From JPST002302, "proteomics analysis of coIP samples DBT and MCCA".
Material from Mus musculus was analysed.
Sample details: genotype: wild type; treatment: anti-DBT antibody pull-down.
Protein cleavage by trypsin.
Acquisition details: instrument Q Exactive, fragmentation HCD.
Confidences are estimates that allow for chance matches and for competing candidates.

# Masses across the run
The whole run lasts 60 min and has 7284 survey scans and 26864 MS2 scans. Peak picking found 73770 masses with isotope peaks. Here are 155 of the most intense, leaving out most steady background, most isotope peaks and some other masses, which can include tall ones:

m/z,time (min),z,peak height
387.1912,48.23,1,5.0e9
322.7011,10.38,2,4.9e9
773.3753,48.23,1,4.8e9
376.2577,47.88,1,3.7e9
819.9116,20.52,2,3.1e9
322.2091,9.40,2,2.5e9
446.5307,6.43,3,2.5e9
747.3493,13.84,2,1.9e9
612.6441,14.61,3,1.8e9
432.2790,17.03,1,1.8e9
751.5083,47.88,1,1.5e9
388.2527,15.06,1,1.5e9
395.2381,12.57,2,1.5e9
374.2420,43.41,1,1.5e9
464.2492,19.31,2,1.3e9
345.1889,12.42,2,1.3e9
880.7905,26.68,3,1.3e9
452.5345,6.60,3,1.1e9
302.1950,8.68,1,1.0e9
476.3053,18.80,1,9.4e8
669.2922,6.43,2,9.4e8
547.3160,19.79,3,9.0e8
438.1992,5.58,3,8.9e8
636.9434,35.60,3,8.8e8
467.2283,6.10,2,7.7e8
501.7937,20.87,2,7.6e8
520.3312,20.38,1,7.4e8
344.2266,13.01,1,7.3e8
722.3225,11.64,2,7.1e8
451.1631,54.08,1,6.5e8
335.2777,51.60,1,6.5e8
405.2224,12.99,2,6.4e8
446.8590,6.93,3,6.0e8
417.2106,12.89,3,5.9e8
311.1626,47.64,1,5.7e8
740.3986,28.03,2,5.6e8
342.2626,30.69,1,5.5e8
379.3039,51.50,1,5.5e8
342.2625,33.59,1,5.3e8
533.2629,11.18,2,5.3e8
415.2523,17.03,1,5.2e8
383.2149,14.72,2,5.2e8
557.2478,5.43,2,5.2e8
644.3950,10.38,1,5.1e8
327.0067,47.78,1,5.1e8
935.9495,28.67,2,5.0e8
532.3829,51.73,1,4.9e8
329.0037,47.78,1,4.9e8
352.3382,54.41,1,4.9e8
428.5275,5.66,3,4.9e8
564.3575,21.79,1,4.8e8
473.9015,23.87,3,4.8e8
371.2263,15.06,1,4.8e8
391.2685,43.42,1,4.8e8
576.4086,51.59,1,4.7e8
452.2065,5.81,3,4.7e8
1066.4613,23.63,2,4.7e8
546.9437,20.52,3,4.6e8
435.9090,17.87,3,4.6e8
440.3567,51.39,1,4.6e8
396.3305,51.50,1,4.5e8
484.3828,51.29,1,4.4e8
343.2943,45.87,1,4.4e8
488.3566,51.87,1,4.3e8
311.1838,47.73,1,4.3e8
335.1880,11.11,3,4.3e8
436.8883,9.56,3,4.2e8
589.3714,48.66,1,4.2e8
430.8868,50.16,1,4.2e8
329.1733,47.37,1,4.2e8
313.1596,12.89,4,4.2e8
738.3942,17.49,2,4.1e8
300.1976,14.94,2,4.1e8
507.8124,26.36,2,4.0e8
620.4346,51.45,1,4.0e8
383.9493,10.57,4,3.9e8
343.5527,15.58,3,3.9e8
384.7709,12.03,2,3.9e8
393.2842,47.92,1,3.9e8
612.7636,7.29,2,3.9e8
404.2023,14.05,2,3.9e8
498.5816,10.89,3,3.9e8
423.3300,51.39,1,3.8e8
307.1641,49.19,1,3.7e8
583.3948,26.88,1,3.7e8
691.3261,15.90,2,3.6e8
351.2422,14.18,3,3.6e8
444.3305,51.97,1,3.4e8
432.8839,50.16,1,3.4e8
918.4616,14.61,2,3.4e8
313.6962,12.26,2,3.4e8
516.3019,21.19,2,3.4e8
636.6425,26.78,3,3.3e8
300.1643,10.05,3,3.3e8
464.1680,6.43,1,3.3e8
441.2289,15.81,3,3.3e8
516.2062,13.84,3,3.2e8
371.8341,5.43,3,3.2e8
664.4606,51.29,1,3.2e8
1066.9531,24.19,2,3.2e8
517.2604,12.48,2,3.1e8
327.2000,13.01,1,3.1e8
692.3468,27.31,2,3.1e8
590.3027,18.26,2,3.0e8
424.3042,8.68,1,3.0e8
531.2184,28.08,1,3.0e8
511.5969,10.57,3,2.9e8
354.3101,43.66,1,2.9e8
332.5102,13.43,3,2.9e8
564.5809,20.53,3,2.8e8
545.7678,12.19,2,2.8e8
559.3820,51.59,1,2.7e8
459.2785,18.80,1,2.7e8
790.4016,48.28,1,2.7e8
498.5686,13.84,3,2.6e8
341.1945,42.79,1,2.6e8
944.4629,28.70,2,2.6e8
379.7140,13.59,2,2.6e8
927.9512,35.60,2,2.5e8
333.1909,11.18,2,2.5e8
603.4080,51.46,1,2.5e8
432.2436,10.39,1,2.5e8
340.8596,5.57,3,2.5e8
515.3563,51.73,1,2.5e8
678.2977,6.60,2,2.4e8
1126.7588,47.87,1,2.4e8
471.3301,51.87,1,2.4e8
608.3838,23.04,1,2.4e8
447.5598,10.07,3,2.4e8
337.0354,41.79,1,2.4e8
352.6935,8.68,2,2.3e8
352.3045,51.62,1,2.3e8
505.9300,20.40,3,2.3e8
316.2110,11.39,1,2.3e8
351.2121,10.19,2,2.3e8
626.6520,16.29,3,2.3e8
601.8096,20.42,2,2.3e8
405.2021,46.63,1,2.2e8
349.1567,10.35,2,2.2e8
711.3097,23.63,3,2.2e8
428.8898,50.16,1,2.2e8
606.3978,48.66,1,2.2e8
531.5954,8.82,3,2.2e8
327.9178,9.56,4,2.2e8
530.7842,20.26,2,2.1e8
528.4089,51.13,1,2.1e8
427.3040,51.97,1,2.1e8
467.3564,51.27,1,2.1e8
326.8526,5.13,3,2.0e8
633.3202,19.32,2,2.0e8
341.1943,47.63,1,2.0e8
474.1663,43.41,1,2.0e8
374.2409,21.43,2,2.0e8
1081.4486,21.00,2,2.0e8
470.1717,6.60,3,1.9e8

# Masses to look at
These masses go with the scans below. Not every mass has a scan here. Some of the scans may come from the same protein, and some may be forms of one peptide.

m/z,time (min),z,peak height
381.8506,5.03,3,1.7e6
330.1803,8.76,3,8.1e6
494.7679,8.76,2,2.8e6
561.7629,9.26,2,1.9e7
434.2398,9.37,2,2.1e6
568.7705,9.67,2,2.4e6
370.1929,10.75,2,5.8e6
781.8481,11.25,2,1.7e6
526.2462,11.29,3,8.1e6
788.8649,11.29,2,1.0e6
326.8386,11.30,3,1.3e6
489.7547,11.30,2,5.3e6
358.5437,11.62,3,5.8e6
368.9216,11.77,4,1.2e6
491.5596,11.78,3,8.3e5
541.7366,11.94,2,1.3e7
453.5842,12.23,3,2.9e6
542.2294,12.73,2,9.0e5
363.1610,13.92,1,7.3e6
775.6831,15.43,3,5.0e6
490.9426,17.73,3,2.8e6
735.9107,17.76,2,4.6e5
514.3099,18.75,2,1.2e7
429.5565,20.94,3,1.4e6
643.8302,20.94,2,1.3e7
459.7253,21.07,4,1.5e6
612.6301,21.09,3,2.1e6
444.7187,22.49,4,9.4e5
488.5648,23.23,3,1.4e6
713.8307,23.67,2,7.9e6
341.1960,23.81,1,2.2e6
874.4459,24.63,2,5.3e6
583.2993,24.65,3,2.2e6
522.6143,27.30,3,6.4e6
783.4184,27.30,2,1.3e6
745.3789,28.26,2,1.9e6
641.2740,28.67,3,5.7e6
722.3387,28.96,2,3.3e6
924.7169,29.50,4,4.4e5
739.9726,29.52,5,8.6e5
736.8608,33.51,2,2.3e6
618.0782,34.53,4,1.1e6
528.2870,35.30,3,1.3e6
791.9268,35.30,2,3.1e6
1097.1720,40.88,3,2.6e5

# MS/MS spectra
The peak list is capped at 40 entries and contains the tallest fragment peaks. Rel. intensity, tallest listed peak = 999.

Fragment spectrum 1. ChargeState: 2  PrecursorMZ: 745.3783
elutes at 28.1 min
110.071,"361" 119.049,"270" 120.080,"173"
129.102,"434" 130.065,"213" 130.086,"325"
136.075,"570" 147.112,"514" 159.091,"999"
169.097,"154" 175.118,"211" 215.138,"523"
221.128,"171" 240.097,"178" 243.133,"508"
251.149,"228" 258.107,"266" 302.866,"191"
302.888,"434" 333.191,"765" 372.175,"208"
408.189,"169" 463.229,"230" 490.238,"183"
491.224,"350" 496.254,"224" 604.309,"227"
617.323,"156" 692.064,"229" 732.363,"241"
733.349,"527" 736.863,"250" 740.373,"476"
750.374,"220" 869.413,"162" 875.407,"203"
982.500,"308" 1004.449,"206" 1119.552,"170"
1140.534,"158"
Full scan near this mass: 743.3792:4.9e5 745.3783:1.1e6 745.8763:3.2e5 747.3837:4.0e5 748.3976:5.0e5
Peak identities: 110.07 -> Imm-H, 120.08 -> Imm-F, 129.10 -> y1-H2O, 130.09 -> y1-NH3, 136.08 -> Imm-Y, 147.11 -> y1, 159.09 -> Imm-W, 215.14 -> int EL-CO, 240.10 -> b2-H2O, 243.13 -> int EL, 251.15 -> int LH, 258.11 -> b2, 333.19 -> y2, 408.19 -> int PFY, 490.24 -> b4-H2O, 491.22 -> b4-NH3, 496.25 -> y3, 604.31 -> b5-NH3, 732.36 -> b6-H2O, 733.35 -> b6-NH3, 736.86 -> p-NH3++, 740.37 -> y5, 750.37 -> b6, 869.41 -> y6, 982.50 -> y7, 1119.55 -> y8, 1140.53 -> b9-NH3
Proposed sequence: QELHLEPFYWK
Reliability: confident
Also possible: none

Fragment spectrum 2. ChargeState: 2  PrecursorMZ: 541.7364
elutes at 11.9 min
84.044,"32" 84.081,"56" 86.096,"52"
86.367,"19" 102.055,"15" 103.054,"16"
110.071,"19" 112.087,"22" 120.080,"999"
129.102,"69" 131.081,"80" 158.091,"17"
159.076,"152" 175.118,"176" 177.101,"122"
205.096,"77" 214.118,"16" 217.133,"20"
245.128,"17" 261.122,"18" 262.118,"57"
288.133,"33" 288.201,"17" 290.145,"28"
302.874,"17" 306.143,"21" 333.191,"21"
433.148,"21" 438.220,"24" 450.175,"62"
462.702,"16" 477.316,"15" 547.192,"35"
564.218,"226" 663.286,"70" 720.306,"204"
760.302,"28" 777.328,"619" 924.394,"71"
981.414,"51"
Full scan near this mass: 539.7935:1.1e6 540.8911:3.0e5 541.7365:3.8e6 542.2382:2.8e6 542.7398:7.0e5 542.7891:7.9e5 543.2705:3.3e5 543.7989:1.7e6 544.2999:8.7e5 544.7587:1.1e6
Peak identities: 112.09 -> Imm-R-NH3, 120.08 -> Imm-F, 131.08 -> a2, 158.09 -> y1-NH3, 159.08 -> b2, 175.12 -> y1, 177.10 -> int GF-CO, 205.10 -> int GF, 214.12 -> int VN, 262.12 -> int GFG, 288.13 -> b3-H2O, 290.15 -> y2, 306.14 -> b3, 433.15 -> y3-NH3, 450.18 -> y3, 462.70 -> y8++, 547.19 -> y4-NH3, 564.22 -> y4, 663.29 -> y5, 720.31 -> y6, 760.30 -> y7-NH3, 777.33 -> y7, 924.39 -> y8, 981.41 -> y9
Proposed sequence: TGFGGVNC[Carbamidomethyl]DR
Reliability: confident
Also possible: none

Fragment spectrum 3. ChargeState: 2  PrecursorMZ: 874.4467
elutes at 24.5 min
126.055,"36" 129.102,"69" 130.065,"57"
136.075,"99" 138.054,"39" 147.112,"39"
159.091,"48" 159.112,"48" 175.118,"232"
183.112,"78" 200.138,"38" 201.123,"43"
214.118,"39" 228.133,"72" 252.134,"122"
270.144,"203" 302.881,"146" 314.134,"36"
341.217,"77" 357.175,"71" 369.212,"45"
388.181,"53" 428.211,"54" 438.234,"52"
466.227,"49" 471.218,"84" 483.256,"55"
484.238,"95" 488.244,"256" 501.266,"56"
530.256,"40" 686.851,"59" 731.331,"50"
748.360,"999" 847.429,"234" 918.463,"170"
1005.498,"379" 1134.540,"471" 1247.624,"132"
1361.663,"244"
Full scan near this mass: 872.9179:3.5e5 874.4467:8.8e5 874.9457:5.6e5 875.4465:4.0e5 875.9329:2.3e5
Peak identities: 136.08 -> Imm-Y, 175.12 -> y1, 183.11 -> b2-H2O, 200.14 -> int NL-CO, 201.12 -> b2, 214.12 -> int VN, 228.13 -> int NL, 270.14 -> b3-H2O, 314.13 -> int PTD, 357.18 -> int NLE, 369.21 -> b4-H2O, 388.18 -> int SSVN, 471.22 -> y4-NH3, 483.26 -> b5-H2O, 484.24 -> b5-NH3, 488.24 -> y4, 501.27 -> b5, 731.33 -> y6-NH3, 748.36 -> y6, 847.43 -> y7, 918.46 -> y8, 1005.50 -> y9, 1134.54 -> y10, 1247.62 -> y11, 1361.66 -> y12
Proposed sequence: LSSVNLESAVPYPTDR
Reliability: confident
Also possible: none

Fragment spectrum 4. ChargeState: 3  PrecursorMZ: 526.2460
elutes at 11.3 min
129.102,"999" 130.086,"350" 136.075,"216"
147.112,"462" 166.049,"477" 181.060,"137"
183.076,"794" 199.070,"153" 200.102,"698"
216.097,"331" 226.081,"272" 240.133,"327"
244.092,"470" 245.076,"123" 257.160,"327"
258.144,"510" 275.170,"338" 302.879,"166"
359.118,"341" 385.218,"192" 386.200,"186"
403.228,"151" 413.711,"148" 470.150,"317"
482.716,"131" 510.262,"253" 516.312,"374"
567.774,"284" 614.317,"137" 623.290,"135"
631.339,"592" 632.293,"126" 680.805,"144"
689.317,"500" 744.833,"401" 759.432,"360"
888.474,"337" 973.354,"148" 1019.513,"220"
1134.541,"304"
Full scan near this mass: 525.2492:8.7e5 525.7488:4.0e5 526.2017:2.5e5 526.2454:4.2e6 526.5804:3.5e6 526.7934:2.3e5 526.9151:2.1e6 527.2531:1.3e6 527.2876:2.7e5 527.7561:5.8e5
Peak identities: 129.10 -> y1-H2O, 130.09 -> y1-NH3, 147.11 -> y1, 183.08 -> b2-NH3, 200.10 -> b2, 216.10 -> int NE-CO, 226.08 -> int NE-H2O, 244.09 -> int NE, 245.08 -> int ED, 257.16 -> y2-H2O, 258.14 -> y2-NH3, 275.17 -> y2, 359.12 -> int NED, 385.22 -> y3-H2O, 386.20 -> y3-NH3, 403.23 -> y3, 510.26 -> y8++, 516.31 -> y4, 567.77 -> y9++, 614.32 -> y5-NH3, 623.29 -> y10-H2O++, 631.34 -> y5, 632.29 -> y10++, 680.81 -> y11-NH3++, 689.32 -> y11++, 744.83 -> y12-NH3++, 759.43 -> y6, 888.47 -> y7, 1019.51 -> y8, 1134.54 -> y9
Proposed sequence: AQNEDMEKDLQQK
Reliability: confident
Also possible: none

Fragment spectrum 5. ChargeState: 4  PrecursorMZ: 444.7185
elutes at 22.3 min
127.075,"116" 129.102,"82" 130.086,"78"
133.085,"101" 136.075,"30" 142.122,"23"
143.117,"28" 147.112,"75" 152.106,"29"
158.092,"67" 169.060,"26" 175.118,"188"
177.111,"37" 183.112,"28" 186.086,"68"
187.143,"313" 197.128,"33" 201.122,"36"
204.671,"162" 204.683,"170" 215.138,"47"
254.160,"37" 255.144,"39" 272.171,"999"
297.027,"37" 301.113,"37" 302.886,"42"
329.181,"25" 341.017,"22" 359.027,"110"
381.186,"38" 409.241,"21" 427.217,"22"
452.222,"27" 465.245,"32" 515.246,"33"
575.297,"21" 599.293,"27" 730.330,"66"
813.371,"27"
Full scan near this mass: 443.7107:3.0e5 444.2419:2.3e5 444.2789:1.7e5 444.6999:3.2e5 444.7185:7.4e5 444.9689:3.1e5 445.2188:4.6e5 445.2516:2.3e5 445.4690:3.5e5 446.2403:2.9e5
Peak identities: 158.09 -> y1-NH3, 175.12 -> y1, 186.09 -> int NA, 187.14 -> a2, 197.13 -> b2-H2O, 215.14 -> b2, 254.16 -> y2-H2O, 255.14 -> y2-NH3, 272.17 -> y2, 301.11 -> int NAD, 329.18 -> b3, 381.19 -> int HKD, 427.22 -> y7-NH3++, 452.22 -> int AHKD, 515.25 -> b5
Proposed sequence: TLNADLM[Oxidation]MFAHKDPR
Reliability: possible
Also possible: TLNADLMM[Oxidation]FAHKDPR, possible

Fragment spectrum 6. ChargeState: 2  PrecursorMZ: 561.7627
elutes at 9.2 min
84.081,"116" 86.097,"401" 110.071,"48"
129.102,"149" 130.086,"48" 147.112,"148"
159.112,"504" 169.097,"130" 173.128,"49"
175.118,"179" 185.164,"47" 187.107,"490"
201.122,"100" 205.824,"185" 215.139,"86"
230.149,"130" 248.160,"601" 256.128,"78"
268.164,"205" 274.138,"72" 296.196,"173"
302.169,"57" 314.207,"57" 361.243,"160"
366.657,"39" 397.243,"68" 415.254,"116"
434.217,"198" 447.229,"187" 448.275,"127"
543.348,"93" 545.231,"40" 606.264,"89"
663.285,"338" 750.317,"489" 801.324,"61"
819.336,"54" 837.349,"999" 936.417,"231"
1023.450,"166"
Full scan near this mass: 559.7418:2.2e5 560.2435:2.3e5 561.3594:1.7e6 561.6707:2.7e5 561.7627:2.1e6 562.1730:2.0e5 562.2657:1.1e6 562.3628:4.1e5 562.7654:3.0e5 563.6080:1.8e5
Peak identities: 159.11 -> a2, 169.10 -> b2-H2O, 175.12 -> y1, 187.11 -> b2, 256.13 -> int SVS-H2O, 268.16 -> b3-H2O, 274.14 -> int SVS, 366.66 -> y7-H2O++, 434.22 -> y3, 606.26 -> y5, 663.29 -> y6, 750.32 -> y7, 819.34 -> y8-H2O, 837.35 -> y8, 936.42 -> y9, 1023.45 -> y10
Proposed sequence: VSVSSGGDC[Carbamidomethyl]VR
Reliability: confident
Also possible: none

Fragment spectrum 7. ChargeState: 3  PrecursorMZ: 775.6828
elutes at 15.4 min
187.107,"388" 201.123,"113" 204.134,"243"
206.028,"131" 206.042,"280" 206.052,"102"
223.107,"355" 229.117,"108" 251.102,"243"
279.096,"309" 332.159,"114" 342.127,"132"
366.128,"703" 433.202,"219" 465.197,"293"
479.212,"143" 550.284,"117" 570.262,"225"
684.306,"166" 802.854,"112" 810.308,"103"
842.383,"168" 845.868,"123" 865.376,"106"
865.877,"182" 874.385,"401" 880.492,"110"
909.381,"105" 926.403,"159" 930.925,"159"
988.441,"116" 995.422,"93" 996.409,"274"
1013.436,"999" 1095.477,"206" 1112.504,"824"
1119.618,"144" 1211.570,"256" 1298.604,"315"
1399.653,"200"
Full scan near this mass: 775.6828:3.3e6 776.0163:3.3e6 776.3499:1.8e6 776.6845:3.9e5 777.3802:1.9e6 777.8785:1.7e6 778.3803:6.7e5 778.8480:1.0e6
Peak identities: 187.11 -> b2, 201.12 -> int DL-CO, 204.13 -> y2, 223.11 -> int SY-CO, 229.12 -> int DL, 251.10 -> int SY, 279.10 -> int YD, 332.16 -> b3-H2O, 366.13 -> int SYD, 433.20 -> y4, 465.20 -> b4, 479.21 -> int SYDL, 570.26 -> y5, 684.31 -> y6, 842.38 -> y17-CH4SO++, 845.87 -> y16++, 865.38 -> y17-H2O++, 865.88 -> y17-NH3++, 874.39 -> y17++, 909.38 -> y8-NH3, 930.93 -> y18++, 988.44 -> y19++, 995.42 -> y9-H2O, 996.41 -> y9-NH3, 1013.44 -> y9, 1095.48 -> y10-NH3, 1112.50 -> y10, 1211.57 -> y11, 1298.60 -> y12
Proposed sequence: VSYDLGSGM[Oxidation]TSVVSNQNHNDGK
Reliability: confident
Also possible: none

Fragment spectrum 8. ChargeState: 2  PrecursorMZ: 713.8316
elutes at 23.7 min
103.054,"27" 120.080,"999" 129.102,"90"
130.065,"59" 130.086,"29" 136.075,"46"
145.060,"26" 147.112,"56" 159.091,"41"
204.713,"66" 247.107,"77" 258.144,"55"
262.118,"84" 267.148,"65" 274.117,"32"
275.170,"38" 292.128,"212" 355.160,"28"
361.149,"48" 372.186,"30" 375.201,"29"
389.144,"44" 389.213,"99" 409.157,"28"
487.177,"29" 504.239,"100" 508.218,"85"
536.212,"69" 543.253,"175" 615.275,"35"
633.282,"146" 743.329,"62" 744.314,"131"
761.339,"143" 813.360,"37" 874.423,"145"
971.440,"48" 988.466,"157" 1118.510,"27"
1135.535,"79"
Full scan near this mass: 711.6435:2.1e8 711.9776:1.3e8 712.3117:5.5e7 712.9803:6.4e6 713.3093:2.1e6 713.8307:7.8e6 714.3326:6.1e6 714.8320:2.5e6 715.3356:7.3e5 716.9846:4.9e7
Peak identities: 120.08 -> Imm-F, 129.10 -> y1-H2O, 130.09 -> y1-NH3, 145.06 -> b2, 147.11 -> y1, 258.14 -> y2-NH3, 262.12 -> int FN, 274.12 -> b3-H2O, 275.17 -> y2, 292.13 -> b3, 372.19 -> y3-NH3, 375.20 -> int FNL, 389.21 -> y3, 487.18 -> int QEDN, 504.24 -> y4, 536.21 -> b5-NH3, 615.28 -> y5-H2O, 633.28 -> y5, 743.33 -> y6-H2O, 744.31 -> y6-NH3, 761.34 -> y6, 874.42 -> y7, 971.44 -> y8-NH3, 988.47 -> y8, 1118.51 -> y9-NH3, 1135.54 -> y9
Proposed sequence: SGFFNLQEDNQK
Reliability: confident
Also possible: none

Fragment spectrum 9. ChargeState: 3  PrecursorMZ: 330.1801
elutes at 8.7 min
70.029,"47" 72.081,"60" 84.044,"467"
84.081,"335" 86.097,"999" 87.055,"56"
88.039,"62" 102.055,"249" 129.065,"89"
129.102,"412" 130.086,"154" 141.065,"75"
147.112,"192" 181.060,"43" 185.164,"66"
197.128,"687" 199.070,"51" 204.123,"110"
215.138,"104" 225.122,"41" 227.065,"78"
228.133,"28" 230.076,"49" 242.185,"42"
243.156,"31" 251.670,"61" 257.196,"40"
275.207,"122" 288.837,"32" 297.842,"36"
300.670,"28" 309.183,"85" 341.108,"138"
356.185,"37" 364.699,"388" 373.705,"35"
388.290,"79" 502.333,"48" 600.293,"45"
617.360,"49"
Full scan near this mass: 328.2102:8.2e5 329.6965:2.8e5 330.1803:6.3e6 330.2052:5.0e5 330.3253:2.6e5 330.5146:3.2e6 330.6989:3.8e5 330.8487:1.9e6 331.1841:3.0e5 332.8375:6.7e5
Peak identities: 84.04 -> Imm-E-H2O, 84.08 -> Imm-K-NH3, 86.10 -> Imm-L/I, 87.06 -> Imm-N, 88.04 -> Imm-D, 102.06 -> a1, 129.10 -> y1-H2O, 130.09 -> y1-NH3, 147.11 -> y1, 215.14 -> a2, 225.12 -> b2-H2O, 228.13 -> int NL, 230.08 -> int DN, 242.19 -> int LK, 243.16 -> y4-NH3++, 251.67 -> y4++, 257.20 -> y2-H2O, 275.21 -> y2, 300.67 -> y5-NH3++, 309.18 -> y5++, 364.70 -> y6-H2O++, 373.71 -> y6++, 388.29 -> y3, 502.33 -> y4, 617.36 -> y5
Proposed sequence: ELEDNLKK
Reliability: confident
Also possible: none

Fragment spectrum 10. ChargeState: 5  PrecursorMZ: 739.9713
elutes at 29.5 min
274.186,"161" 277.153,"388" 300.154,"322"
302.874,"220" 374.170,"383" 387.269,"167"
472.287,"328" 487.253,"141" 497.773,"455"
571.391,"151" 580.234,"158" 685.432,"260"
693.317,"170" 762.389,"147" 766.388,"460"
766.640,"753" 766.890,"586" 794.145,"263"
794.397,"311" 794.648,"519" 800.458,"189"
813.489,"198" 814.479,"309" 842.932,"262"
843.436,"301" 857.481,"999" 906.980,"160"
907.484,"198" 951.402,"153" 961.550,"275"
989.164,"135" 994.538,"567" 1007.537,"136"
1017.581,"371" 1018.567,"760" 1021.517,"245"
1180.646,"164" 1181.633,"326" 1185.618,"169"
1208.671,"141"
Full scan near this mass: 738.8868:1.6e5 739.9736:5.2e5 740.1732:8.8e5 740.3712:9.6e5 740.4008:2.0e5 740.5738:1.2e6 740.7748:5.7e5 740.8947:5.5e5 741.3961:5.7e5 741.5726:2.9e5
Peak identities: 374.17 -> b3-H2O, 472.29 -> y4, 487.25 -> b4-H2O, 497.77 -> y9++, 580.23 -> int PSEEH, 693.32 -> int PSEEHI, 800.46 -> y7, 842.93 -> y15++, 843.44 -> y15++ isotope, 857.48 -> y8, 906.98 -> y16++, 907.48 -> y16++ isotope, 989.16 -> y26+++, 994.54 -> y9, 1021.52 -> y27+++, 1185.62 -> y21++, 1208.67 -> y11
Proposed sequence: EVYLEPSEEHIEEVSLKEEAFTIHGTNLPVTR
Reliability: probable
Also possible: none
Likely co-fragmented peptide: LGEYGFQNAILVR, charge 2, m/z 740.40; its peaks: 274.19 -> y2, 300.15 -> b3, 387.27 -> y3, 571.39 -> y5, 685.43 -> y6, 813.49 -> y7, 1017.58 -> y9, 1180.65 -> y10

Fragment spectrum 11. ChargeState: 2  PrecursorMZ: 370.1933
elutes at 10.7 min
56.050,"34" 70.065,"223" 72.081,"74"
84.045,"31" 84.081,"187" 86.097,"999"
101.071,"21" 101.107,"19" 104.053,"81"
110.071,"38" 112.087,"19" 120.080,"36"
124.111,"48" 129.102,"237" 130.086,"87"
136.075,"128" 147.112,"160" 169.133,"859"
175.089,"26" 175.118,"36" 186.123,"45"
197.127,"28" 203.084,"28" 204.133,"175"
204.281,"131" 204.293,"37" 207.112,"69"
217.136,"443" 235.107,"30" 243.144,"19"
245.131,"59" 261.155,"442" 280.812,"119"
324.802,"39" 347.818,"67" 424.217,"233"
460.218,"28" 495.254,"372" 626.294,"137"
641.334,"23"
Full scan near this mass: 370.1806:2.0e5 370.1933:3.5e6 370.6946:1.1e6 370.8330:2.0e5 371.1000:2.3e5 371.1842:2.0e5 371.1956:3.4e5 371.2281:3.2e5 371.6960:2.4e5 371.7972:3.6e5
Peak identities: 84.08 -> Imm-K-NH3, 86.10 -> Imm-L/I, 101.11 -> Imm-K, 104.05 -> Imm-M, 129.10 -> y1-H2O, 130.09 -> y1-NH3, 136.08 -> Imm-Y, 147.11 -> y1, 175.09 -> int MA-CO, 186.12 -> y2-H2O, 203.08 -> int MA, 204.13 -> y2, 207.11 -> int AY-CO, 217.14 -> a2, 235.11 -> int AY, 243.14 -> y3-H2O, 245.13 -> b2, 261.16 -> y3, 424.22 -> y4, 495.25 -> y5, 626.29 -> y6
Proposed sequence: LMAYGGK
Reliability: confident
Also possible: none

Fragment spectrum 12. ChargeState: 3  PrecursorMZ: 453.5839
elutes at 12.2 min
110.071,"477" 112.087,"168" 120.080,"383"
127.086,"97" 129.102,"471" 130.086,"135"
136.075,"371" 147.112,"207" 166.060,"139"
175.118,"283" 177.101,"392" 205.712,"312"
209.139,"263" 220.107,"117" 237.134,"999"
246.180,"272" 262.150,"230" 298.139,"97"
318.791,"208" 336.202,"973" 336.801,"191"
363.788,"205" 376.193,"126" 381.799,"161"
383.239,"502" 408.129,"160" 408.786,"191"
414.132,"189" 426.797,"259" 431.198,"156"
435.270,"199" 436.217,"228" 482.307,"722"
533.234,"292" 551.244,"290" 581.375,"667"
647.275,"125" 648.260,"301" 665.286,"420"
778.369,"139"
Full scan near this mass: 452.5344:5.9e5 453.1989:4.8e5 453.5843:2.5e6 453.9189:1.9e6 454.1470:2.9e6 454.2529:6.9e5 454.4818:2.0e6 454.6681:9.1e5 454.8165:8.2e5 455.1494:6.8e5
Peak identities: 110.07 -> Imm-H, 129.10 -> y1-H2O, 130.09 -> y1-NH3, 136.08 -> Imm-Y, 147.11 -> y1, 209.14 -> int VH-CO, 237.13 -> int VH, 246.18 -> y2, 336.20 -> int VVH, 383.24 -> y3, 435.27 -> int VVHV, 436.22 -> b4, 482.31 -> y4, 533.23 -> b5-H2O, 551.24 -> b5, 581.38 -> y5, 647.28 -> b6-H2O, 648.26 -> b6-NH3, 665.29 -> b6, 778.37 -> b7
Proposed sequence: KGSYN[Deamidated]NIVVHVK
Reliability: likely
Also possible: KGSYNN[Deamidated]IVVHVK, unlikely

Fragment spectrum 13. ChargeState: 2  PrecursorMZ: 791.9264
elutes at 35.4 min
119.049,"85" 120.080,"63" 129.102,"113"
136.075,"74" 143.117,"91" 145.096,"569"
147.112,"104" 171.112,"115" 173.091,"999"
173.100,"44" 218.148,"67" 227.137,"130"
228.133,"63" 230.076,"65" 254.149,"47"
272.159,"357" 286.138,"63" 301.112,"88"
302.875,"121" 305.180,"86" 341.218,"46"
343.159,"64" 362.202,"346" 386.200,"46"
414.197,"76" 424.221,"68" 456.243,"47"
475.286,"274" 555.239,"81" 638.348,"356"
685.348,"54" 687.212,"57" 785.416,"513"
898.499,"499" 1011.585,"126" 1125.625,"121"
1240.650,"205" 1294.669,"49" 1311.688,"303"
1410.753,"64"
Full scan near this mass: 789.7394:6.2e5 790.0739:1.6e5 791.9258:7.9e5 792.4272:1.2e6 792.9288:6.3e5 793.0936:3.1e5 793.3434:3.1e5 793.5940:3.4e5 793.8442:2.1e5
Peak identities: 120.08 -> Imm-F, 129.10 -> y1-H2O, 136.08 -> Imm-Y, 143.12 -> int AV-CO, 145.10 -> a2, 147.11 -> y1, 171.11 -> int AV, 173.09 -> b2, 218.15 -> y2, 228.13 -> int NL, 230.08 -> int DN, 254.15 -> b3-H2O, 272.16 -> b3, 286.14 -> int VAD, 301.11 -> int ADN, 305.18 -> y3, 341.22 -> int NLL, 343.16 -> int DNL, 362.20 -> y4, 414.20 -> int ADNL, 424.22 -> int LFY, 456.24 -> int DNLL, 475.29 -> y5, 555.24 -> b6-NH3, 638.35 -> y6, 685.35 -> b7, 785.42 -> y7, 898.50 -> y8, 1011.59 -> y9, 1125.63 -> y10, 1240.65 -> y11, 1294.67 -> y12-NH3, 1311.69 -> y12, 1410.75 -> y13
Proposed sequence: TAVADNLLFYLGSAK
Reliability: confident
Also possible: none

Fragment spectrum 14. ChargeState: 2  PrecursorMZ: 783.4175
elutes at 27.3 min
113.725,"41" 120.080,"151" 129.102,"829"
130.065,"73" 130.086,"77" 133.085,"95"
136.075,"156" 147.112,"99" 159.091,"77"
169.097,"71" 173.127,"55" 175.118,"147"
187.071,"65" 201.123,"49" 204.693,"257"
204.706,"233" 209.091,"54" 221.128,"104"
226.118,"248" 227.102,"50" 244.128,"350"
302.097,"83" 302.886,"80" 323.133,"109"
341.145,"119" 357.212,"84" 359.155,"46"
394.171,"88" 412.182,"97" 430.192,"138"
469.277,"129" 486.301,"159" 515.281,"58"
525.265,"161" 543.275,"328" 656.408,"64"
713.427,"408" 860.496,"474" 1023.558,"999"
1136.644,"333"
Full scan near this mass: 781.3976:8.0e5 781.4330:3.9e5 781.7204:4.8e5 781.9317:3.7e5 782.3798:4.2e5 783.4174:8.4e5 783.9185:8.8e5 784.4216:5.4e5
Peak identities: 120.08 -> Imm-F, 136.08 -> Imm-Y, 175.12 -> y1, 187.07 -> b2, 244.13 -> int DK, 302.10 -> b3, 357.21 -> int DKI, 359.16 -> int DDK, 412.18 -> b4-H2O, 430.19 -> b4, 469.28 -> y4-NH3, 486.30 -> y4, 515.28 -> a5, 525.27 -> b5-H2O, 543.28 -> b5, 656.41 -> y6, 713.43 -> y7, 860.50 -> y8, 1023.56 -> y9, 1136.64 -> y10
Proposed sequence: ADDKIYFGGLPTLR
Reliability: confident
Also possible: none

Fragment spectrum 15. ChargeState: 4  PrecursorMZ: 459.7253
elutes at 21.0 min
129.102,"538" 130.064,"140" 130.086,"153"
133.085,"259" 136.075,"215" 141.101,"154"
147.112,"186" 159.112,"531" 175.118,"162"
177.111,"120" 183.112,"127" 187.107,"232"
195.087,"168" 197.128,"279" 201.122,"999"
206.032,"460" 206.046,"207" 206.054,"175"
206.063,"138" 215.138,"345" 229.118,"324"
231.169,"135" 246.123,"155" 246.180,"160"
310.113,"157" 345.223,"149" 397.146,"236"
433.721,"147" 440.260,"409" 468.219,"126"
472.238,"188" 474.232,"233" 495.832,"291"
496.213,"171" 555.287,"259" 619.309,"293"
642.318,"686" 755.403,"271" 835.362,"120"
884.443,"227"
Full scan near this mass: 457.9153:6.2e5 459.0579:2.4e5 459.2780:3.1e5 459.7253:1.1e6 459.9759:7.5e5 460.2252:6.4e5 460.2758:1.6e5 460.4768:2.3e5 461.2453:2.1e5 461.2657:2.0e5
Peak identities: 129.10 -> y1-H2O, 130.09 -> y1-NH3, 147.11 -> y1, 159.11 -> int SV-CO, 187.11 -> int SV, 195.09 -> int GH, 201.12 -> a2, 229.12 -> b2, 246.18 -> y2, 310.11 -> int DGH, 397.15 -> int SDGH, 433.72 -> y8-H2O++, 440.26 -> y4, 472.24 -> b4, 555.29 -> y5, 619.31 -> b5, 642.32 -> y6, 755.40 -> y7, 835.36 -> b7-H2O, 884.44 -> y8
Proposed sequence: DLKDFM[Oxidation]SVELSDGHVK
Reliability: confident
Also possible: none

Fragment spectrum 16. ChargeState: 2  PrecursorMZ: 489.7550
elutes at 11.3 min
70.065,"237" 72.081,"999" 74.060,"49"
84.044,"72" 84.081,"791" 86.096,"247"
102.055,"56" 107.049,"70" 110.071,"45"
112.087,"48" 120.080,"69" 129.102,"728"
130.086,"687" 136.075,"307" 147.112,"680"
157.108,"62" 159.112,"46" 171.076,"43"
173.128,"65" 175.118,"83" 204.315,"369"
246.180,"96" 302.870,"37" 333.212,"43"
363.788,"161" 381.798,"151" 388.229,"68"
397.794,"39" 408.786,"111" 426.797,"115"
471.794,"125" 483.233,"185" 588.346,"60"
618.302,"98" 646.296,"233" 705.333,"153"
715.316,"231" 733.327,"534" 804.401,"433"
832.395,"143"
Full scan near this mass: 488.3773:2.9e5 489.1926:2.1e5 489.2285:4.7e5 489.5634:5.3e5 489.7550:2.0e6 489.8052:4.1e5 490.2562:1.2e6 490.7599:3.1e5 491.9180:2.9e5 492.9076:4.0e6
Peak identities: 72.08 -> Imm-V, 84.08 -> Imm-K-NH3, 112.09 -> Imm-R-NH3, 129.10 -> y1-H2O, 130.09 -> y1-NH3, 136.08 -> Imm-Y, 147.11 -> y1, 246.18 -> y2, 333.21 -> y3, 483.23 -> b3, 618.30 -> a4, 646.30 -> b4, 705.33 -> a5, 715.32 -> b5-H2O, 733.33 -> b5, 804.40 -> a6, 832.40 -> b6
Proposed sequence: RYYYSVK
Reliability: confident
Also possible: none

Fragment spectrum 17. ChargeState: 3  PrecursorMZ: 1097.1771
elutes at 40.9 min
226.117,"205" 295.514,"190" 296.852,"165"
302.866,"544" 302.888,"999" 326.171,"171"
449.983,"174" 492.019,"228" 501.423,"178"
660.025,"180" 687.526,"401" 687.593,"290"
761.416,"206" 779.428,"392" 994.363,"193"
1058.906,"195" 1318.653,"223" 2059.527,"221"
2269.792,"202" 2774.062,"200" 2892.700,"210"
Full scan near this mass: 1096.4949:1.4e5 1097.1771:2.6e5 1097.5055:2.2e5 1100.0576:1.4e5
Peak identities: 761.42 -> y7-H2O, 779.43 -> y7
Proposed sequence: VYTSVTHC[Carbamidomethyl]DM[Oxidation]KLGYSQEIEN[Deamidated]HYIEGLGK isolated at M+1
Reliability: unlikely
Also possible: VYTSVTHC[Carbamidomethyl]DM[Oxidation]KLGYSQEIENHYIEGLGK isolated at M+2, unlikely; VYTSVTHC[Carbamidomethyl]DM[Oxidation]KLGYSQ[Deamidated]EIENHYIEGLGK isolated at M+1, unlikely

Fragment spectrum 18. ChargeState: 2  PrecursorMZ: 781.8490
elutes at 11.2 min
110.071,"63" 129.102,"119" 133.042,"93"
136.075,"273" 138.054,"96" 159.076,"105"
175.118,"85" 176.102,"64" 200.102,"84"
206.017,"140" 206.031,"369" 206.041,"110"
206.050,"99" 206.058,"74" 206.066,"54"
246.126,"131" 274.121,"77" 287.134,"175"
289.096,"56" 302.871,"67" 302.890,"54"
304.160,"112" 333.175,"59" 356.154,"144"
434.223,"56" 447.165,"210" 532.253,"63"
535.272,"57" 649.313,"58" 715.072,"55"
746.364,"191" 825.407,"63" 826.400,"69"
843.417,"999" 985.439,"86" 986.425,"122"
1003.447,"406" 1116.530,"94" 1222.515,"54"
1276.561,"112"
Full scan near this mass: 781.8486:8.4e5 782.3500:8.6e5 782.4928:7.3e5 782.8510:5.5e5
Peak identities: 129.10 -> y1-H2O, 133.04 -> Imm-C(cam), 159.08 -> b2, 246.13 -> int C[Carbamidomethyl]I-CO, 274.12 -> int C[Carbamidomethyl]I, 287.13 -> b3, 289.10 -> int QC[Carbamidomethyl], 333.18 -> y3, 434.22 -> y4, 447.17 -> b4, 535.27 -> y5, 649.31 -> y6, 746.36 -> y7, 825.41 -> y8-H2O, 843.42 -> y8, 985.44 -> y9-H2O, 986.43 -> y9-NH3, 1003.45 -> y9, 1116.53 -> y10, 1276.56 -> y11
Proposed sequence: TGQC[Carbamidomethyl]IC[Carbamidomethyl]PPNTTGEK
Reliability: confident
Also possible: none

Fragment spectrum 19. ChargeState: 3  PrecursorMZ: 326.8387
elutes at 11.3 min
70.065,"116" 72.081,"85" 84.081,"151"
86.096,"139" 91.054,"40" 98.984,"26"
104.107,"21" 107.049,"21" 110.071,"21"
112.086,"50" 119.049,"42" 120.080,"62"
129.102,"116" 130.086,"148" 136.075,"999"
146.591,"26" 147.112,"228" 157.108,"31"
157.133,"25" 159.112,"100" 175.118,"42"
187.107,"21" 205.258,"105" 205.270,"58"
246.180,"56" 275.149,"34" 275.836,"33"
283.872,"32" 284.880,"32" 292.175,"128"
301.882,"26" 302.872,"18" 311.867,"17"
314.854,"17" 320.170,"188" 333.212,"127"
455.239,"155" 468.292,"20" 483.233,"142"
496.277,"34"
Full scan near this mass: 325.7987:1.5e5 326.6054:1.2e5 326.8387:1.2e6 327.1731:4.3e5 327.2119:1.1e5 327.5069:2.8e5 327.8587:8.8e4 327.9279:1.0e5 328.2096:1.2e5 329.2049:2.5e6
The same neutral mass as scan 16, at another charge and at about the same time. The peaks in common include scan 16's b3, y1, y2 and y3.
Peak identities: 72.08 -> Imm-V, 84.08 -> Imm-K-NH3, 112.09 -> Imm-R-NH3, 129.10 -> y1-H2O, 130.09 -> y1-NH3, 136.08 -> Imm-Y, 147.11 -> y1, 159.11 -> int SV-CO, 187.11 -> int SV, 246.18 -> y2, 292.18 -> a2, 320.17 -> b2, 333.21 -> y3, 455.24 -> a3, 483.23 -> b3, 496.28 -> y4
Proposed sequence: RYYYSVK
Reliability: confident
Also possible: none

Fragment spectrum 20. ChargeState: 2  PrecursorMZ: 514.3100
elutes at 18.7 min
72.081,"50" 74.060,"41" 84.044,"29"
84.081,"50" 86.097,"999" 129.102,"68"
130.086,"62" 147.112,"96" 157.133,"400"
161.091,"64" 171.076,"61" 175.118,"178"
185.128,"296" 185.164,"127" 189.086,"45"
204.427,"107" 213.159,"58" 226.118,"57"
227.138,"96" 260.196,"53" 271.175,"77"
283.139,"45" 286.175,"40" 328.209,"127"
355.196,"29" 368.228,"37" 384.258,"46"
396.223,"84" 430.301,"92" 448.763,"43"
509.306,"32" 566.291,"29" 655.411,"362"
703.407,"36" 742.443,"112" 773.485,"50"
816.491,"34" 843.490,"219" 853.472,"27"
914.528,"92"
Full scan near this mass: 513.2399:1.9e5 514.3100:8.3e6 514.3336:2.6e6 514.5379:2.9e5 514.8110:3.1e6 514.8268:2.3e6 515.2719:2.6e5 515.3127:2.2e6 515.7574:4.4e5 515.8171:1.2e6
Peak identities: 74.06 -> Imm-T, 84.04 -> Imm-Q-NH3, 84.08 -> Imm-K-NH3, 86.10 -> Imm-L/I, 129.10 -> y1-H2O, 130.09 -> y1-NH3, 147.11 -> y1, 157.13 -> a2, 161.09 -> int TS-CO, 171.08 -> int TS-H2O, 185.13 -> b2, 189.09 -> int TS, 226.12 -> int PQ, 260.20 -> y2, 283.14 -> int PQG, 286.18 -> b3, 328.21 -> y6++, 355.20 -> b4-H2O, 396.22 -> int PQGL, 430.30 -> y4, 448.76 -> y9-H2O++, 509.31 -> int PQGLL, 655.41 -> y6, 742.44 -> y7, 843.49 -> y8, 914.53 -> y9
Proposed sequence: LATSPQGLLK
Reliability: confident
Also possible: none

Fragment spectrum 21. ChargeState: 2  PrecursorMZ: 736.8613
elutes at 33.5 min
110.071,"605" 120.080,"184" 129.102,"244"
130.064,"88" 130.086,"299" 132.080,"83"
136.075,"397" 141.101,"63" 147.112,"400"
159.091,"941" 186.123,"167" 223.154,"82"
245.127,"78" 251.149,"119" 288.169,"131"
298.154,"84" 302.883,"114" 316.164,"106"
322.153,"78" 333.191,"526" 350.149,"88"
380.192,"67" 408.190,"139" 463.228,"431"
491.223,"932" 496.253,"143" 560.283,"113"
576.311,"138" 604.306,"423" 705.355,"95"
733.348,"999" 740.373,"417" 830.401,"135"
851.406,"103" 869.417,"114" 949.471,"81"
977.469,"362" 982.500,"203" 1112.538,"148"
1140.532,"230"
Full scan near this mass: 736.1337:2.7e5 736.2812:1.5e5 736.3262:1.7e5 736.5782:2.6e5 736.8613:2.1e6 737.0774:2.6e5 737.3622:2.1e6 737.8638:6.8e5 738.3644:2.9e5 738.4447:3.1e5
Against scan 1, this peptide measures about 17.03 Da lighter. Recurring here: scan 1's y1, y2, y3, y5, y6 and y7. Moved by the same mass: that scan's b6 to 733.35.
Peak identities: 110.07 -> Imm-H, 120.08 -> Imm-F, 129.10 -> y1-H2O, 130.09 -> y1-NH3, 136.08 -> Imm-Y, 147.11 -> y1, 159.09 -> Imm-W, 223.15 -> int LH-CO, 245.13 -> int PF, 251.15 -> int LH, 316.16 -> y2-NH3, 322.15 -> int YW-CO, 333.19 -> y2, 350.15 -> int YW, 380.19 -> int ELH, 408.19 -> int PFY, 463.23 -> a4, 491.22 -> b4, 496.25 -> y3, 560.28 -> y8++, 576.31 -> a5, 604.31 -> b5, 705.36 -> a6, 733.35 -> b6, 740.37 -> y5, 830.40 -> b7, 851.41 -> y6-H2O, 869.42 -> y6, 949.47 -> a8, 977.47 -> b8, 982.50 -> y7, 1112.54 -> a9, 1140.53 -> b9
Proposed sequence: [Gln->pyro-Glu]-QELHLEPFYWK
Reliability: confident
Also possible: none

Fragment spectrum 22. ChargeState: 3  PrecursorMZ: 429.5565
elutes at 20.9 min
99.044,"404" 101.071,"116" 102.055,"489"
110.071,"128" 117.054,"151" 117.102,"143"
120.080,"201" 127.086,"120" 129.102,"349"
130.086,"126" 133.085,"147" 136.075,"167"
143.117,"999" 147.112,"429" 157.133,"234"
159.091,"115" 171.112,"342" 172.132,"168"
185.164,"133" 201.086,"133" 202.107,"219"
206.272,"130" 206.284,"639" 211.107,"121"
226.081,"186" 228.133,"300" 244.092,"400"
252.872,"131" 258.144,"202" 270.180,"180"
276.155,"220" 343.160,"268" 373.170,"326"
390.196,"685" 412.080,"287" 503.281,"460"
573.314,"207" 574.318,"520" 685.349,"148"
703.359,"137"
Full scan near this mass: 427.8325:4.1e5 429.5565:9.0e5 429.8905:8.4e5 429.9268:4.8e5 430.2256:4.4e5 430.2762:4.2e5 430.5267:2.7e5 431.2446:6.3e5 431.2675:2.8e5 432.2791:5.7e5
Peak identities: 101.07 -> Imm-Q, 102.06 -> Imm-E, 129.10 -> y1-H2O, 130.09 -> y1-NH3, 143.12 -> a2, 147.11 -> y1, 171.11 -> b2, 201.09 -> int AE, 228.13 -> int VQ, 244.09 -> int QD, 258.14 -> y2-H2O, 270.18 -> b3, 276.16 -> y2, 343.16 -> int VQD, 373.17 -> y3-NH3, 390.20 -> y3, 503.28 -> y4, 574.32 -> y5, 685.35 -> y6-H2O, 703.36 -> y6
Proposed sequence: GLVQDAEAINEK
Reliability: confident
Also possible: none

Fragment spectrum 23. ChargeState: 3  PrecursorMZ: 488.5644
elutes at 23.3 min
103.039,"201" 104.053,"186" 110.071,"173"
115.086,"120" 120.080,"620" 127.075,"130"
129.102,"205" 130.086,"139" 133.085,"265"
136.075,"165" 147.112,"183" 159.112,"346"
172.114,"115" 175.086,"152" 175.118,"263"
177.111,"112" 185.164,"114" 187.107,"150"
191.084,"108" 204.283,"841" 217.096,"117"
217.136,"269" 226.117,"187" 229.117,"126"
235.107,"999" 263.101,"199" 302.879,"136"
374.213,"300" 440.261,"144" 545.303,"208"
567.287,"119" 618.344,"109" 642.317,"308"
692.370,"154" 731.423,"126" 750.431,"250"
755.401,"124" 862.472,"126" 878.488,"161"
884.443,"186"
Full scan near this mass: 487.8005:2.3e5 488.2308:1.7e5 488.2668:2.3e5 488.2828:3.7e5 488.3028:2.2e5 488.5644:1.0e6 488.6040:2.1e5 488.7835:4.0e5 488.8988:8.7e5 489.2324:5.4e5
Compared with scan 15, this peptide measures about 372.20 Da lighter. The peaks in common include scan 15's y1, y4, y6, y7 and y8.
Peak identities: 104.05 -> Imm-M, 110.07 -> Imm-H, 120.08 -> Imm-F, 129.10 -> y1-H2O, 130.09 -> y1-NH3, 147.11 -> y1, 235.11 -> a2, 263.10 -> b2, 440.26 -> y4, 642.32 -> y6, 755.40 -> y7, 884.44 -> y8
Proposed sequence: DFMSVELSDGHVK
Reliability: confident
Also possible: none

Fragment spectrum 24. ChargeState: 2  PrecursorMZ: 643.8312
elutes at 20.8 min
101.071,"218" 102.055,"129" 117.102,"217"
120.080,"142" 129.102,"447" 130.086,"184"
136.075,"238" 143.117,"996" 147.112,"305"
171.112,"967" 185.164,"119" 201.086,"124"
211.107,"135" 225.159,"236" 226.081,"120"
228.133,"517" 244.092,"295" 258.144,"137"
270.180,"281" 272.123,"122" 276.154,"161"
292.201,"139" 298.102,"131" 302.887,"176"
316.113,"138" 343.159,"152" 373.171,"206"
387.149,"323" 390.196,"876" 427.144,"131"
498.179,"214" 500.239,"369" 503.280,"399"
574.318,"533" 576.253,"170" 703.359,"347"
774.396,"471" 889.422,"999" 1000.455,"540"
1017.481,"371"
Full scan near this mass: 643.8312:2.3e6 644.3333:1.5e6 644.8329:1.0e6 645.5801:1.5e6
Same neutral mass as scan 22, in a different charge state and at about the same time. Recurring here: scan 22's b2, b3, y1, y2, y3, y4, y5 and y6.
Peak identities: 101.07 -> Imm-Q, 102.06 -> Imm-E, 129.10 -> y1-H2O, 130.09 -> y1-NH3, 143.12 -> a2, 147.11 -> y1, 171.11 -> b2, 201.09 -> int AE, 228.13 -> int VQ, 244.09 -> int QD, 258.14 -> y2-H2O, 270.18 -> b3, 272.12 -> int AEA, 276.15 -> y2, 298.10 -> int DAE-H2O, 316.11 -> int DAE, 343.16 -> int VQD, 373.17 -> y3-NH3, 387.15 -> int DAEA, 390.20 -> y3, 500.24 -> y9-H2O++, 503.28 -> y4, 574.32 -> y5, 703.36 -> y6, 774.40 -> y7, 889.42 -> y8, 1000.46 -> y9-NH3, 1017.48 -> y9
Proposed sequence: GLVQDAEAINEK
Reliability: confident
Also possible: none

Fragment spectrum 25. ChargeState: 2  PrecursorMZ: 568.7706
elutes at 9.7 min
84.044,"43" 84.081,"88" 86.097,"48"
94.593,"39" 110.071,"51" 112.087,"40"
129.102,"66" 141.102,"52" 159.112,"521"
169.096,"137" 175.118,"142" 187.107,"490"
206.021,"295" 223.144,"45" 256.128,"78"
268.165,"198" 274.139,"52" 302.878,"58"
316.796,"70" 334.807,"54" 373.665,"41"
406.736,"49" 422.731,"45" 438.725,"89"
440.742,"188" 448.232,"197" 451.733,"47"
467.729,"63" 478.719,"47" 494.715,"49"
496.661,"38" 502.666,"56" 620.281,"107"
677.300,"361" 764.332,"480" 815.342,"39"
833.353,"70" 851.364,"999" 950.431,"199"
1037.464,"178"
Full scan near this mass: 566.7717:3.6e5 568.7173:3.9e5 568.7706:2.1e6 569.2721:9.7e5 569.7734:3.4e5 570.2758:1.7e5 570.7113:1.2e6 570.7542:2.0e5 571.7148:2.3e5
Against scan 6, this peptide measures about 14.02 Da heavier. Shared peaks include scan 6's b2 and y1. Shifted by that mass: scan 6's y3 to 448.23, y5 to 620.28, y6 to 677.30, y7 to 764.33, y8 to 851.36.
Peak identities: 112.09 -> Imm-R-NH3, 159.11 -> a2, 169.10 -> b2-H2O, 175.12 -> y1, 187.11 -> b2, 256.13 -> int SVS-H2O, 268.17 -> b3-H2O, 274.14 -> int SVS, 373.67 -> y7-H2O++, 448.23 -> y3, 620.28 -> y5, 677.30 -> y6, 764.33 -> y7, 833.35 -> y8-H2O, 851.36 -> y8, 950.43 -> y9, 1037.46 -> y10
Proposed sequence: VSVSSGGDC[Propionamide]VR
Reliability: likely
Also possible: none

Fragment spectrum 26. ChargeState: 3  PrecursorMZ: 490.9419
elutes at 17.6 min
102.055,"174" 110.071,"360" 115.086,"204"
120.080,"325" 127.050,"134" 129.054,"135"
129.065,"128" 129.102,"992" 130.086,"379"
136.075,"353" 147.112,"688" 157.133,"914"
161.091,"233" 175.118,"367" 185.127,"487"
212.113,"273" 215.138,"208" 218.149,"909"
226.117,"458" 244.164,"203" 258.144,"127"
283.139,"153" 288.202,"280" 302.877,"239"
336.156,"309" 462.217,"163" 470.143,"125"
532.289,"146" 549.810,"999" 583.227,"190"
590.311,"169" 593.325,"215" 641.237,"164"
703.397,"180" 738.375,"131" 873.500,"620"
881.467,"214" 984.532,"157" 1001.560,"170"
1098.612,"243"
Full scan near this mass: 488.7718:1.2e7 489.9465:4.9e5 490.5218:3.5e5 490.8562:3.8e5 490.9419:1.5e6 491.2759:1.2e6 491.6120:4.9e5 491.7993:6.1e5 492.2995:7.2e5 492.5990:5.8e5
Compared with scan 20, the neutral mass is about 443.20 Da heavier. Recurring here: that scan's b2 and y1. Shifted by that mass, divided by the ion's charge: that scan's y2 to 703.40 (y6 here), y4 to 873.50 (y8 here), y6 to 1098.61 (y10 here), y6++ to 549.81 (y10++ here).
Peak identities: 102.06 -> Imm-E, 129.10 -> y1-H2O, 130.09 -> y1-NH3, 147.11 -> y1, 157.13 -> a2, 185.13 -> b2, 218.15 -> y2, 226.12 -> int PQ, 258.14 -> int KE, 283.14 -> int PQG, 462.22 -> y4, 549.81 -> y10++, 590.31 -> y5, 593.33 -> y11++, 703.40 -> y6, 873.50 -> y8, 984.53 -> y9-NH3, 1001.56 -> y9, 1098.61 -> y10
Proposed sequence: LATSPQGLLKEDAK
Reliability: confident
Also possible: none

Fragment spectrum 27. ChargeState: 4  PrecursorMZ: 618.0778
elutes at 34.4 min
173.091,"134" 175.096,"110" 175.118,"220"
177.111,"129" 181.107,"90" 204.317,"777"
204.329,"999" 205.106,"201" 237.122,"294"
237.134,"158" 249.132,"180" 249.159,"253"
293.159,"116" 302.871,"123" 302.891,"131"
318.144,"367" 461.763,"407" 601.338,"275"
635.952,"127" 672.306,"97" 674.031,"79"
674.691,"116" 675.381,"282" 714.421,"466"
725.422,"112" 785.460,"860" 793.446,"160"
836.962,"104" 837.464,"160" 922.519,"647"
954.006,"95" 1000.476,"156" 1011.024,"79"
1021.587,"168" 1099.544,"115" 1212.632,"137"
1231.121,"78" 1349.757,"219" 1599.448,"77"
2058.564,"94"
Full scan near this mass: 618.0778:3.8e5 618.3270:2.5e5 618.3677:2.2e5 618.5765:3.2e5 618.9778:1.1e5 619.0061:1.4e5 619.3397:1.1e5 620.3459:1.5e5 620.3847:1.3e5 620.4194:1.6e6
Peak identities: 173.09 -> b2, 175.12 -> y1, 237.13 -> int HV, 318.14 -> b3-H2O, 461.76 -> y8++, 601.34 -> y5, 675.38 -> y13++, 714.42 -> y6, 785.46 -> y7, 793.45 -> y15++, 836.96 -> y16++, 837.46 -> y16++ isotope, 922.52 -> y8, 954.01 -> y18++, 1011.02 -> y19++, 1021.59 -> y9, 1349.76 -> y13
Proposed sequence: ATYLNSFSHVGTGIVHAINNVVR
Reliability: confident
Also possible: none

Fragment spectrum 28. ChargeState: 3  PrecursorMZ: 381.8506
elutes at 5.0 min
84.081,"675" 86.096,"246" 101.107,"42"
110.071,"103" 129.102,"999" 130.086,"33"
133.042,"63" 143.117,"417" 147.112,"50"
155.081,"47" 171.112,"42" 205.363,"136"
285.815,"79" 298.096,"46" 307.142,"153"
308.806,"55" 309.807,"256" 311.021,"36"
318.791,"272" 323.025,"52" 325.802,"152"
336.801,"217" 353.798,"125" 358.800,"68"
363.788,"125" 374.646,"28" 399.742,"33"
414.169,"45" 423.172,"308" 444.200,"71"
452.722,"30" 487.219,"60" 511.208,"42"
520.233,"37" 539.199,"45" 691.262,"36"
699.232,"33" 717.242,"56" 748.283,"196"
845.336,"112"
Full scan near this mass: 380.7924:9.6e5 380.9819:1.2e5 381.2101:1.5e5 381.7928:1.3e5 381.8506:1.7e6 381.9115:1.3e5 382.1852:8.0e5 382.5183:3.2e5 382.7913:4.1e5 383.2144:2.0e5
Peak identities: 84.08 -> Imm-K-NH3, 86.10 -> Imm-L/I, 101.11 -> Imm-K, 110.07 -> Imm-H, 129.10 -> y1-H2O, 130.09 -> y1-NH3, 133.04 -> Imm-C(cam), 143.12 -> a2, 147.11 -> y1, 171.11 -> b2, 307.14 -> y2, 374.65 -> y6++, 414.17 -> y7-H2O++, 423.17 -> y7++, 444.20 -> y3, 487.22 -> y8++, 539.20 -> int PGSC[Carbamidomethyl]H, 691.26 -> y5, 699.23 -> int PGSC[Carbamidomethyl]HC[Carbamidomethyl], 748.28 -> y6, 845.34 -> y7
Proposed sequence: GLKPGSC[Carbamidomethyl]HC[Carbamidomethyl]K
Reliability: confident
Also possible: none

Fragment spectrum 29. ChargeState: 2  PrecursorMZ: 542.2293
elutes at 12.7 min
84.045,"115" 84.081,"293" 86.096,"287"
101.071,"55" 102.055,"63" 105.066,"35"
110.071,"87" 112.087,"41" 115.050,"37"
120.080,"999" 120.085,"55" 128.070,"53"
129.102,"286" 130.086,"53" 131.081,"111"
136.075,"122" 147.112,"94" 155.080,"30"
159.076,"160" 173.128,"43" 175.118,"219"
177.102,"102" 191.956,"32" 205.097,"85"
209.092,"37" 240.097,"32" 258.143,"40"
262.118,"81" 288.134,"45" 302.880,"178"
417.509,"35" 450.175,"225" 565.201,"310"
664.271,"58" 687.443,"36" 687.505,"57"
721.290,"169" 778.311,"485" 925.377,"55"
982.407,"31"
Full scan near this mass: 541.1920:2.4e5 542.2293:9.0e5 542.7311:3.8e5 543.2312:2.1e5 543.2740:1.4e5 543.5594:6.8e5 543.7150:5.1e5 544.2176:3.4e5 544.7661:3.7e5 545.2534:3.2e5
Relative to scan 2, the neutral mass is about 0.99 Da heavier. The peaks in common include scan 2's b2, y1 and y3. Shifted by that mass: that scan's y4 to 565.20, y5 to 664.27, y6 to 721.29, y7 to 778.31, y8 to 925.38.
Peak identities: 112.09 -> Imm-R-NH3, 115.05 -> int GG, 120.08 -> Imm-F, 131.08 -> a2, 159.08 -> b2, 175.12 -> y1, 177.10 -> int GF-CO, 205.10 -> int GF, 262.12 -> int GFG, 288.13 -> b3-H2O, 450.18 -> y3, 565.20 -> y4, 664.27 -> y5, 721.29 -> y6, 778.31 -> y7, 925.38 -> y8, 982.41 -> y9
Proposed sequence: TGFGGVN[Deamidated]C[Carbamidomethyl]DR
Reliability: confident
Also possible: none

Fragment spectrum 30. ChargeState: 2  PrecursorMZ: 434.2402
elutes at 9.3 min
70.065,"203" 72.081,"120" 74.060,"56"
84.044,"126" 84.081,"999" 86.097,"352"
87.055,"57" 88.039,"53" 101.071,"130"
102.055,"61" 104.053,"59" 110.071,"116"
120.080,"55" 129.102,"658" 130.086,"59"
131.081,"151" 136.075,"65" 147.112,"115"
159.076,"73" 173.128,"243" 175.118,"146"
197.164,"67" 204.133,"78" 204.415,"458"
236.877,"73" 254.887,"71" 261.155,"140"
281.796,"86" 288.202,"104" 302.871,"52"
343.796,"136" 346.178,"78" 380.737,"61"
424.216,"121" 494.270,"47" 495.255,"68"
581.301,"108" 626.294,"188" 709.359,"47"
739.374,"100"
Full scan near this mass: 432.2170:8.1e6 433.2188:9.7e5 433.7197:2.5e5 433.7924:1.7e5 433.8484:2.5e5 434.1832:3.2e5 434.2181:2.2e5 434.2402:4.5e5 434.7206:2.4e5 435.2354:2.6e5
Against scan 11, this peptide measures about 128.09 Da heavier. Recurring here: that scan's y1, y2, y3, y4, y5 and y6.
Peak identities: 84.08 -> Imm-K-NH3, 86.10 -> Imm-L/I, 104.05 -> Imm-M, 129.10 -> y1-H2O, 130.09 -> y1-NH3, 136.08 -> Imm-Y, 147.11 -> y1, 204.13 -> y2, 261.16 -> y3, 424.22 -> y4, 495.26 -> y5, 626.29 -> y6, 739.37 -> y7
Proposed sequence: KLMAYGGK
Reliability: confident
Also possible: none

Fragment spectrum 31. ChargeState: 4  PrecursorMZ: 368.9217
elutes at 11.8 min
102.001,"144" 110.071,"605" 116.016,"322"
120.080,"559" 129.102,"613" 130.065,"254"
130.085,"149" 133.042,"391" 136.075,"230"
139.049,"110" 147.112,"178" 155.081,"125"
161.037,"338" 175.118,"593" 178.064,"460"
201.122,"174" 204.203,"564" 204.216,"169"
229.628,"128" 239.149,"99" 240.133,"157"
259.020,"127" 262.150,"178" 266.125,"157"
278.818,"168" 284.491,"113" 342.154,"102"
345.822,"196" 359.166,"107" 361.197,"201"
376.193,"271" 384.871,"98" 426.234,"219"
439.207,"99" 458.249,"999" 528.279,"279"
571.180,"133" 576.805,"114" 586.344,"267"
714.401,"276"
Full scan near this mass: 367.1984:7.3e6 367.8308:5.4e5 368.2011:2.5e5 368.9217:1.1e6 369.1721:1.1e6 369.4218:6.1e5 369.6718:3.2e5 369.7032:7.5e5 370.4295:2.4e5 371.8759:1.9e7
Peak identities: 110.07 -> Imm-H, 120.08 -> Imm-F, 133.04 -> a1, 155.08 -> int PG, 175.12 -> y1, 229.63 -> y3++, 266.13 -> int HQ, 284.49 -> y6+++, 342.15 -> int GFH, 361.20 -> y2, 384.87 -> y9+++, 426.23 -> y6++, 439.21 -> int PGFH, 458.25 -> y3, 528.28 -> y8++, 576.81 -> y9++, 586.34 -> y4, 714.40 -> y5
Proposed sequence: C[Carbamidomethyl]C[Carbamidomethyl]PGFHQKPWR
Reliability: confident
Also possible: none

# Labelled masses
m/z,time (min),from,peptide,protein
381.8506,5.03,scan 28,GLKPGSC[Carbamidomethyl]HC[Carbamidomethyl]K,Lama2
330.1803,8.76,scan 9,ELEDNLKK,Lama2
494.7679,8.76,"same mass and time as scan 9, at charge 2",ELEDNLKK,Lama2
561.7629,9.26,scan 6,VSVSSGGDC[Carbamidomethyl]VR,Lama2
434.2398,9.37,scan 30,KLMAYGGK,Lama2
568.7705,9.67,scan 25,VSVSSGGDC[Propionamide]VR (uncertain),"Lama2, if the peptide is right"
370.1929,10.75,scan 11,LMAYGGK,Lama2
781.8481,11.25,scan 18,TGQC[Carbamidomethyl]IC[Carbamidomethyl]PPNTTGEK,Lama2
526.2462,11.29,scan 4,AQNEDMEKDLQQK,Lama2
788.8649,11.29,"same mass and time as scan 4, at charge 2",AQNEDMEKDLQQK,Lama2
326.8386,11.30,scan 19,RYYYSVK,Lama2
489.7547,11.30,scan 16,RYYYSVK,Lama2
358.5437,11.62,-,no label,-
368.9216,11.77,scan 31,C[Carbamidomethyl]C[Carbamidomethyl]PGFHQKPWR,Lama2
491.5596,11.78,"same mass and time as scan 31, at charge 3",C[Carbamidomethyl]C[Carbamidomethyl]PGFHQKPWR,Lama2
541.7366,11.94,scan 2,TGFGGVNC[Carbamidomethyl]DR,Lama2
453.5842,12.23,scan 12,KGSYN[Deamidated]NIVVHVK (site uncertain),Lama2
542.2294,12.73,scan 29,TGFGGVN[Deamidated]C[Carbamidomethyl]DR,Lama2
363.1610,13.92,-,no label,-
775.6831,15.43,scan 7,VSYDLGSGM[Oxidation]TSVVSNQNHNDGK,Lama2
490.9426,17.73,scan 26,LATSPQGLLKEDAK,Lama2
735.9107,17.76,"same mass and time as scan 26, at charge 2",LATSPQGLLKEDAK,Lama2
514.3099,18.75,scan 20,LATSPQGLLK,Lama2
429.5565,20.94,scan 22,GLVQDAEAINEK,Lama2
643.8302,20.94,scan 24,GLVQDAEAINEK,Lama2
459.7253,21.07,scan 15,DLKDFM[Oxidation]SVELSDGHVK,Lama2
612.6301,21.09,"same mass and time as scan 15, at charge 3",DLKDFM[Oxidation]SVELSDGHVK,Lama2
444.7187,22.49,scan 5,TLNADLM[Oxidation]MFAHKDPR (site uncertain),Lama2
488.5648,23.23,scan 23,DFMSVELSDGHVK,Lama2
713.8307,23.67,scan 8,SGFFNLQEDNQK,Lama2
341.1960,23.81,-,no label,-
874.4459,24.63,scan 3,LSSVNLESAVPYPTDR,Lama2
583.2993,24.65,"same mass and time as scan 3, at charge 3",LSSVNLESAVPYPTDR,Lama2
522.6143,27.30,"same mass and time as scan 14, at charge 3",ADDKIYFGGLPTLR,Lama2
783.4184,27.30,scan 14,ADDKIYFGGLPTLR,Lama2
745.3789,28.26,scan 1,QELHLEPFYWK,Lama2
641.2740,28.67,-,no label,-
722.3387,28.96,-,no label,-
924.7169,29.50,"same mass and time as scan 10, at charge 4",EVYLEPSEEHIEEVSLKEEAFTIHGTNLPVTR,Lama2
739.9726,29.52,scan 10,EVYLEPSEEHIEEVSLKEEAFTIHGTNLPVTR,Lama2
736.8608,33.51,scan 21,[Gln->pyro-Glu]-QELHLEPFYWK,Lama2
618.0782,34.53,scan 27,ATYLNSFSHVGTGIVHAINNVVR,Col6a2
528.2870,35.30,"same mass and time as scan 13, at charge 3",TAVADNLLFYLGSAK,Lama2
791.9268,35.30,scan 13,TAVADNLLFYLGSAK,Lama2
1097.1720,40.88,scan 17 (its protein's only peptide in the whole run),VYTSVTHC[Carbamidomethyl]DM[Oxidation]KLGYSQEIEN[Deamidated]HYIEGLGK isolated at M+1 (only a guess),"Nwd2, if the peptide is right (rests on one peptide)"

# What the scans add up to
- Scans 1, 2, 3, 4, 5, 6, 7, 8, 9, 10, 11, 12, 13, 14, 15, 16, 18, 19, 20, 21, 22, 23, 24, 26, 28, 29, 30 and 31: 24 peptides of Laminin subunit alpha-2 (Lama2, Q60675). These scans cover residues 246-260, 269-275, 317-327, 432-451, 498-509, 636-667, 696-711, 1023-1036, 1222-1232, 1241-1248, 1680-1691, 1759-1771, 1951-1964, 2114-2121, 2142-2152, 2160-2186, 2380-2417 and 2460-2473 of its 3118 residues. Scan 25 may belong here too.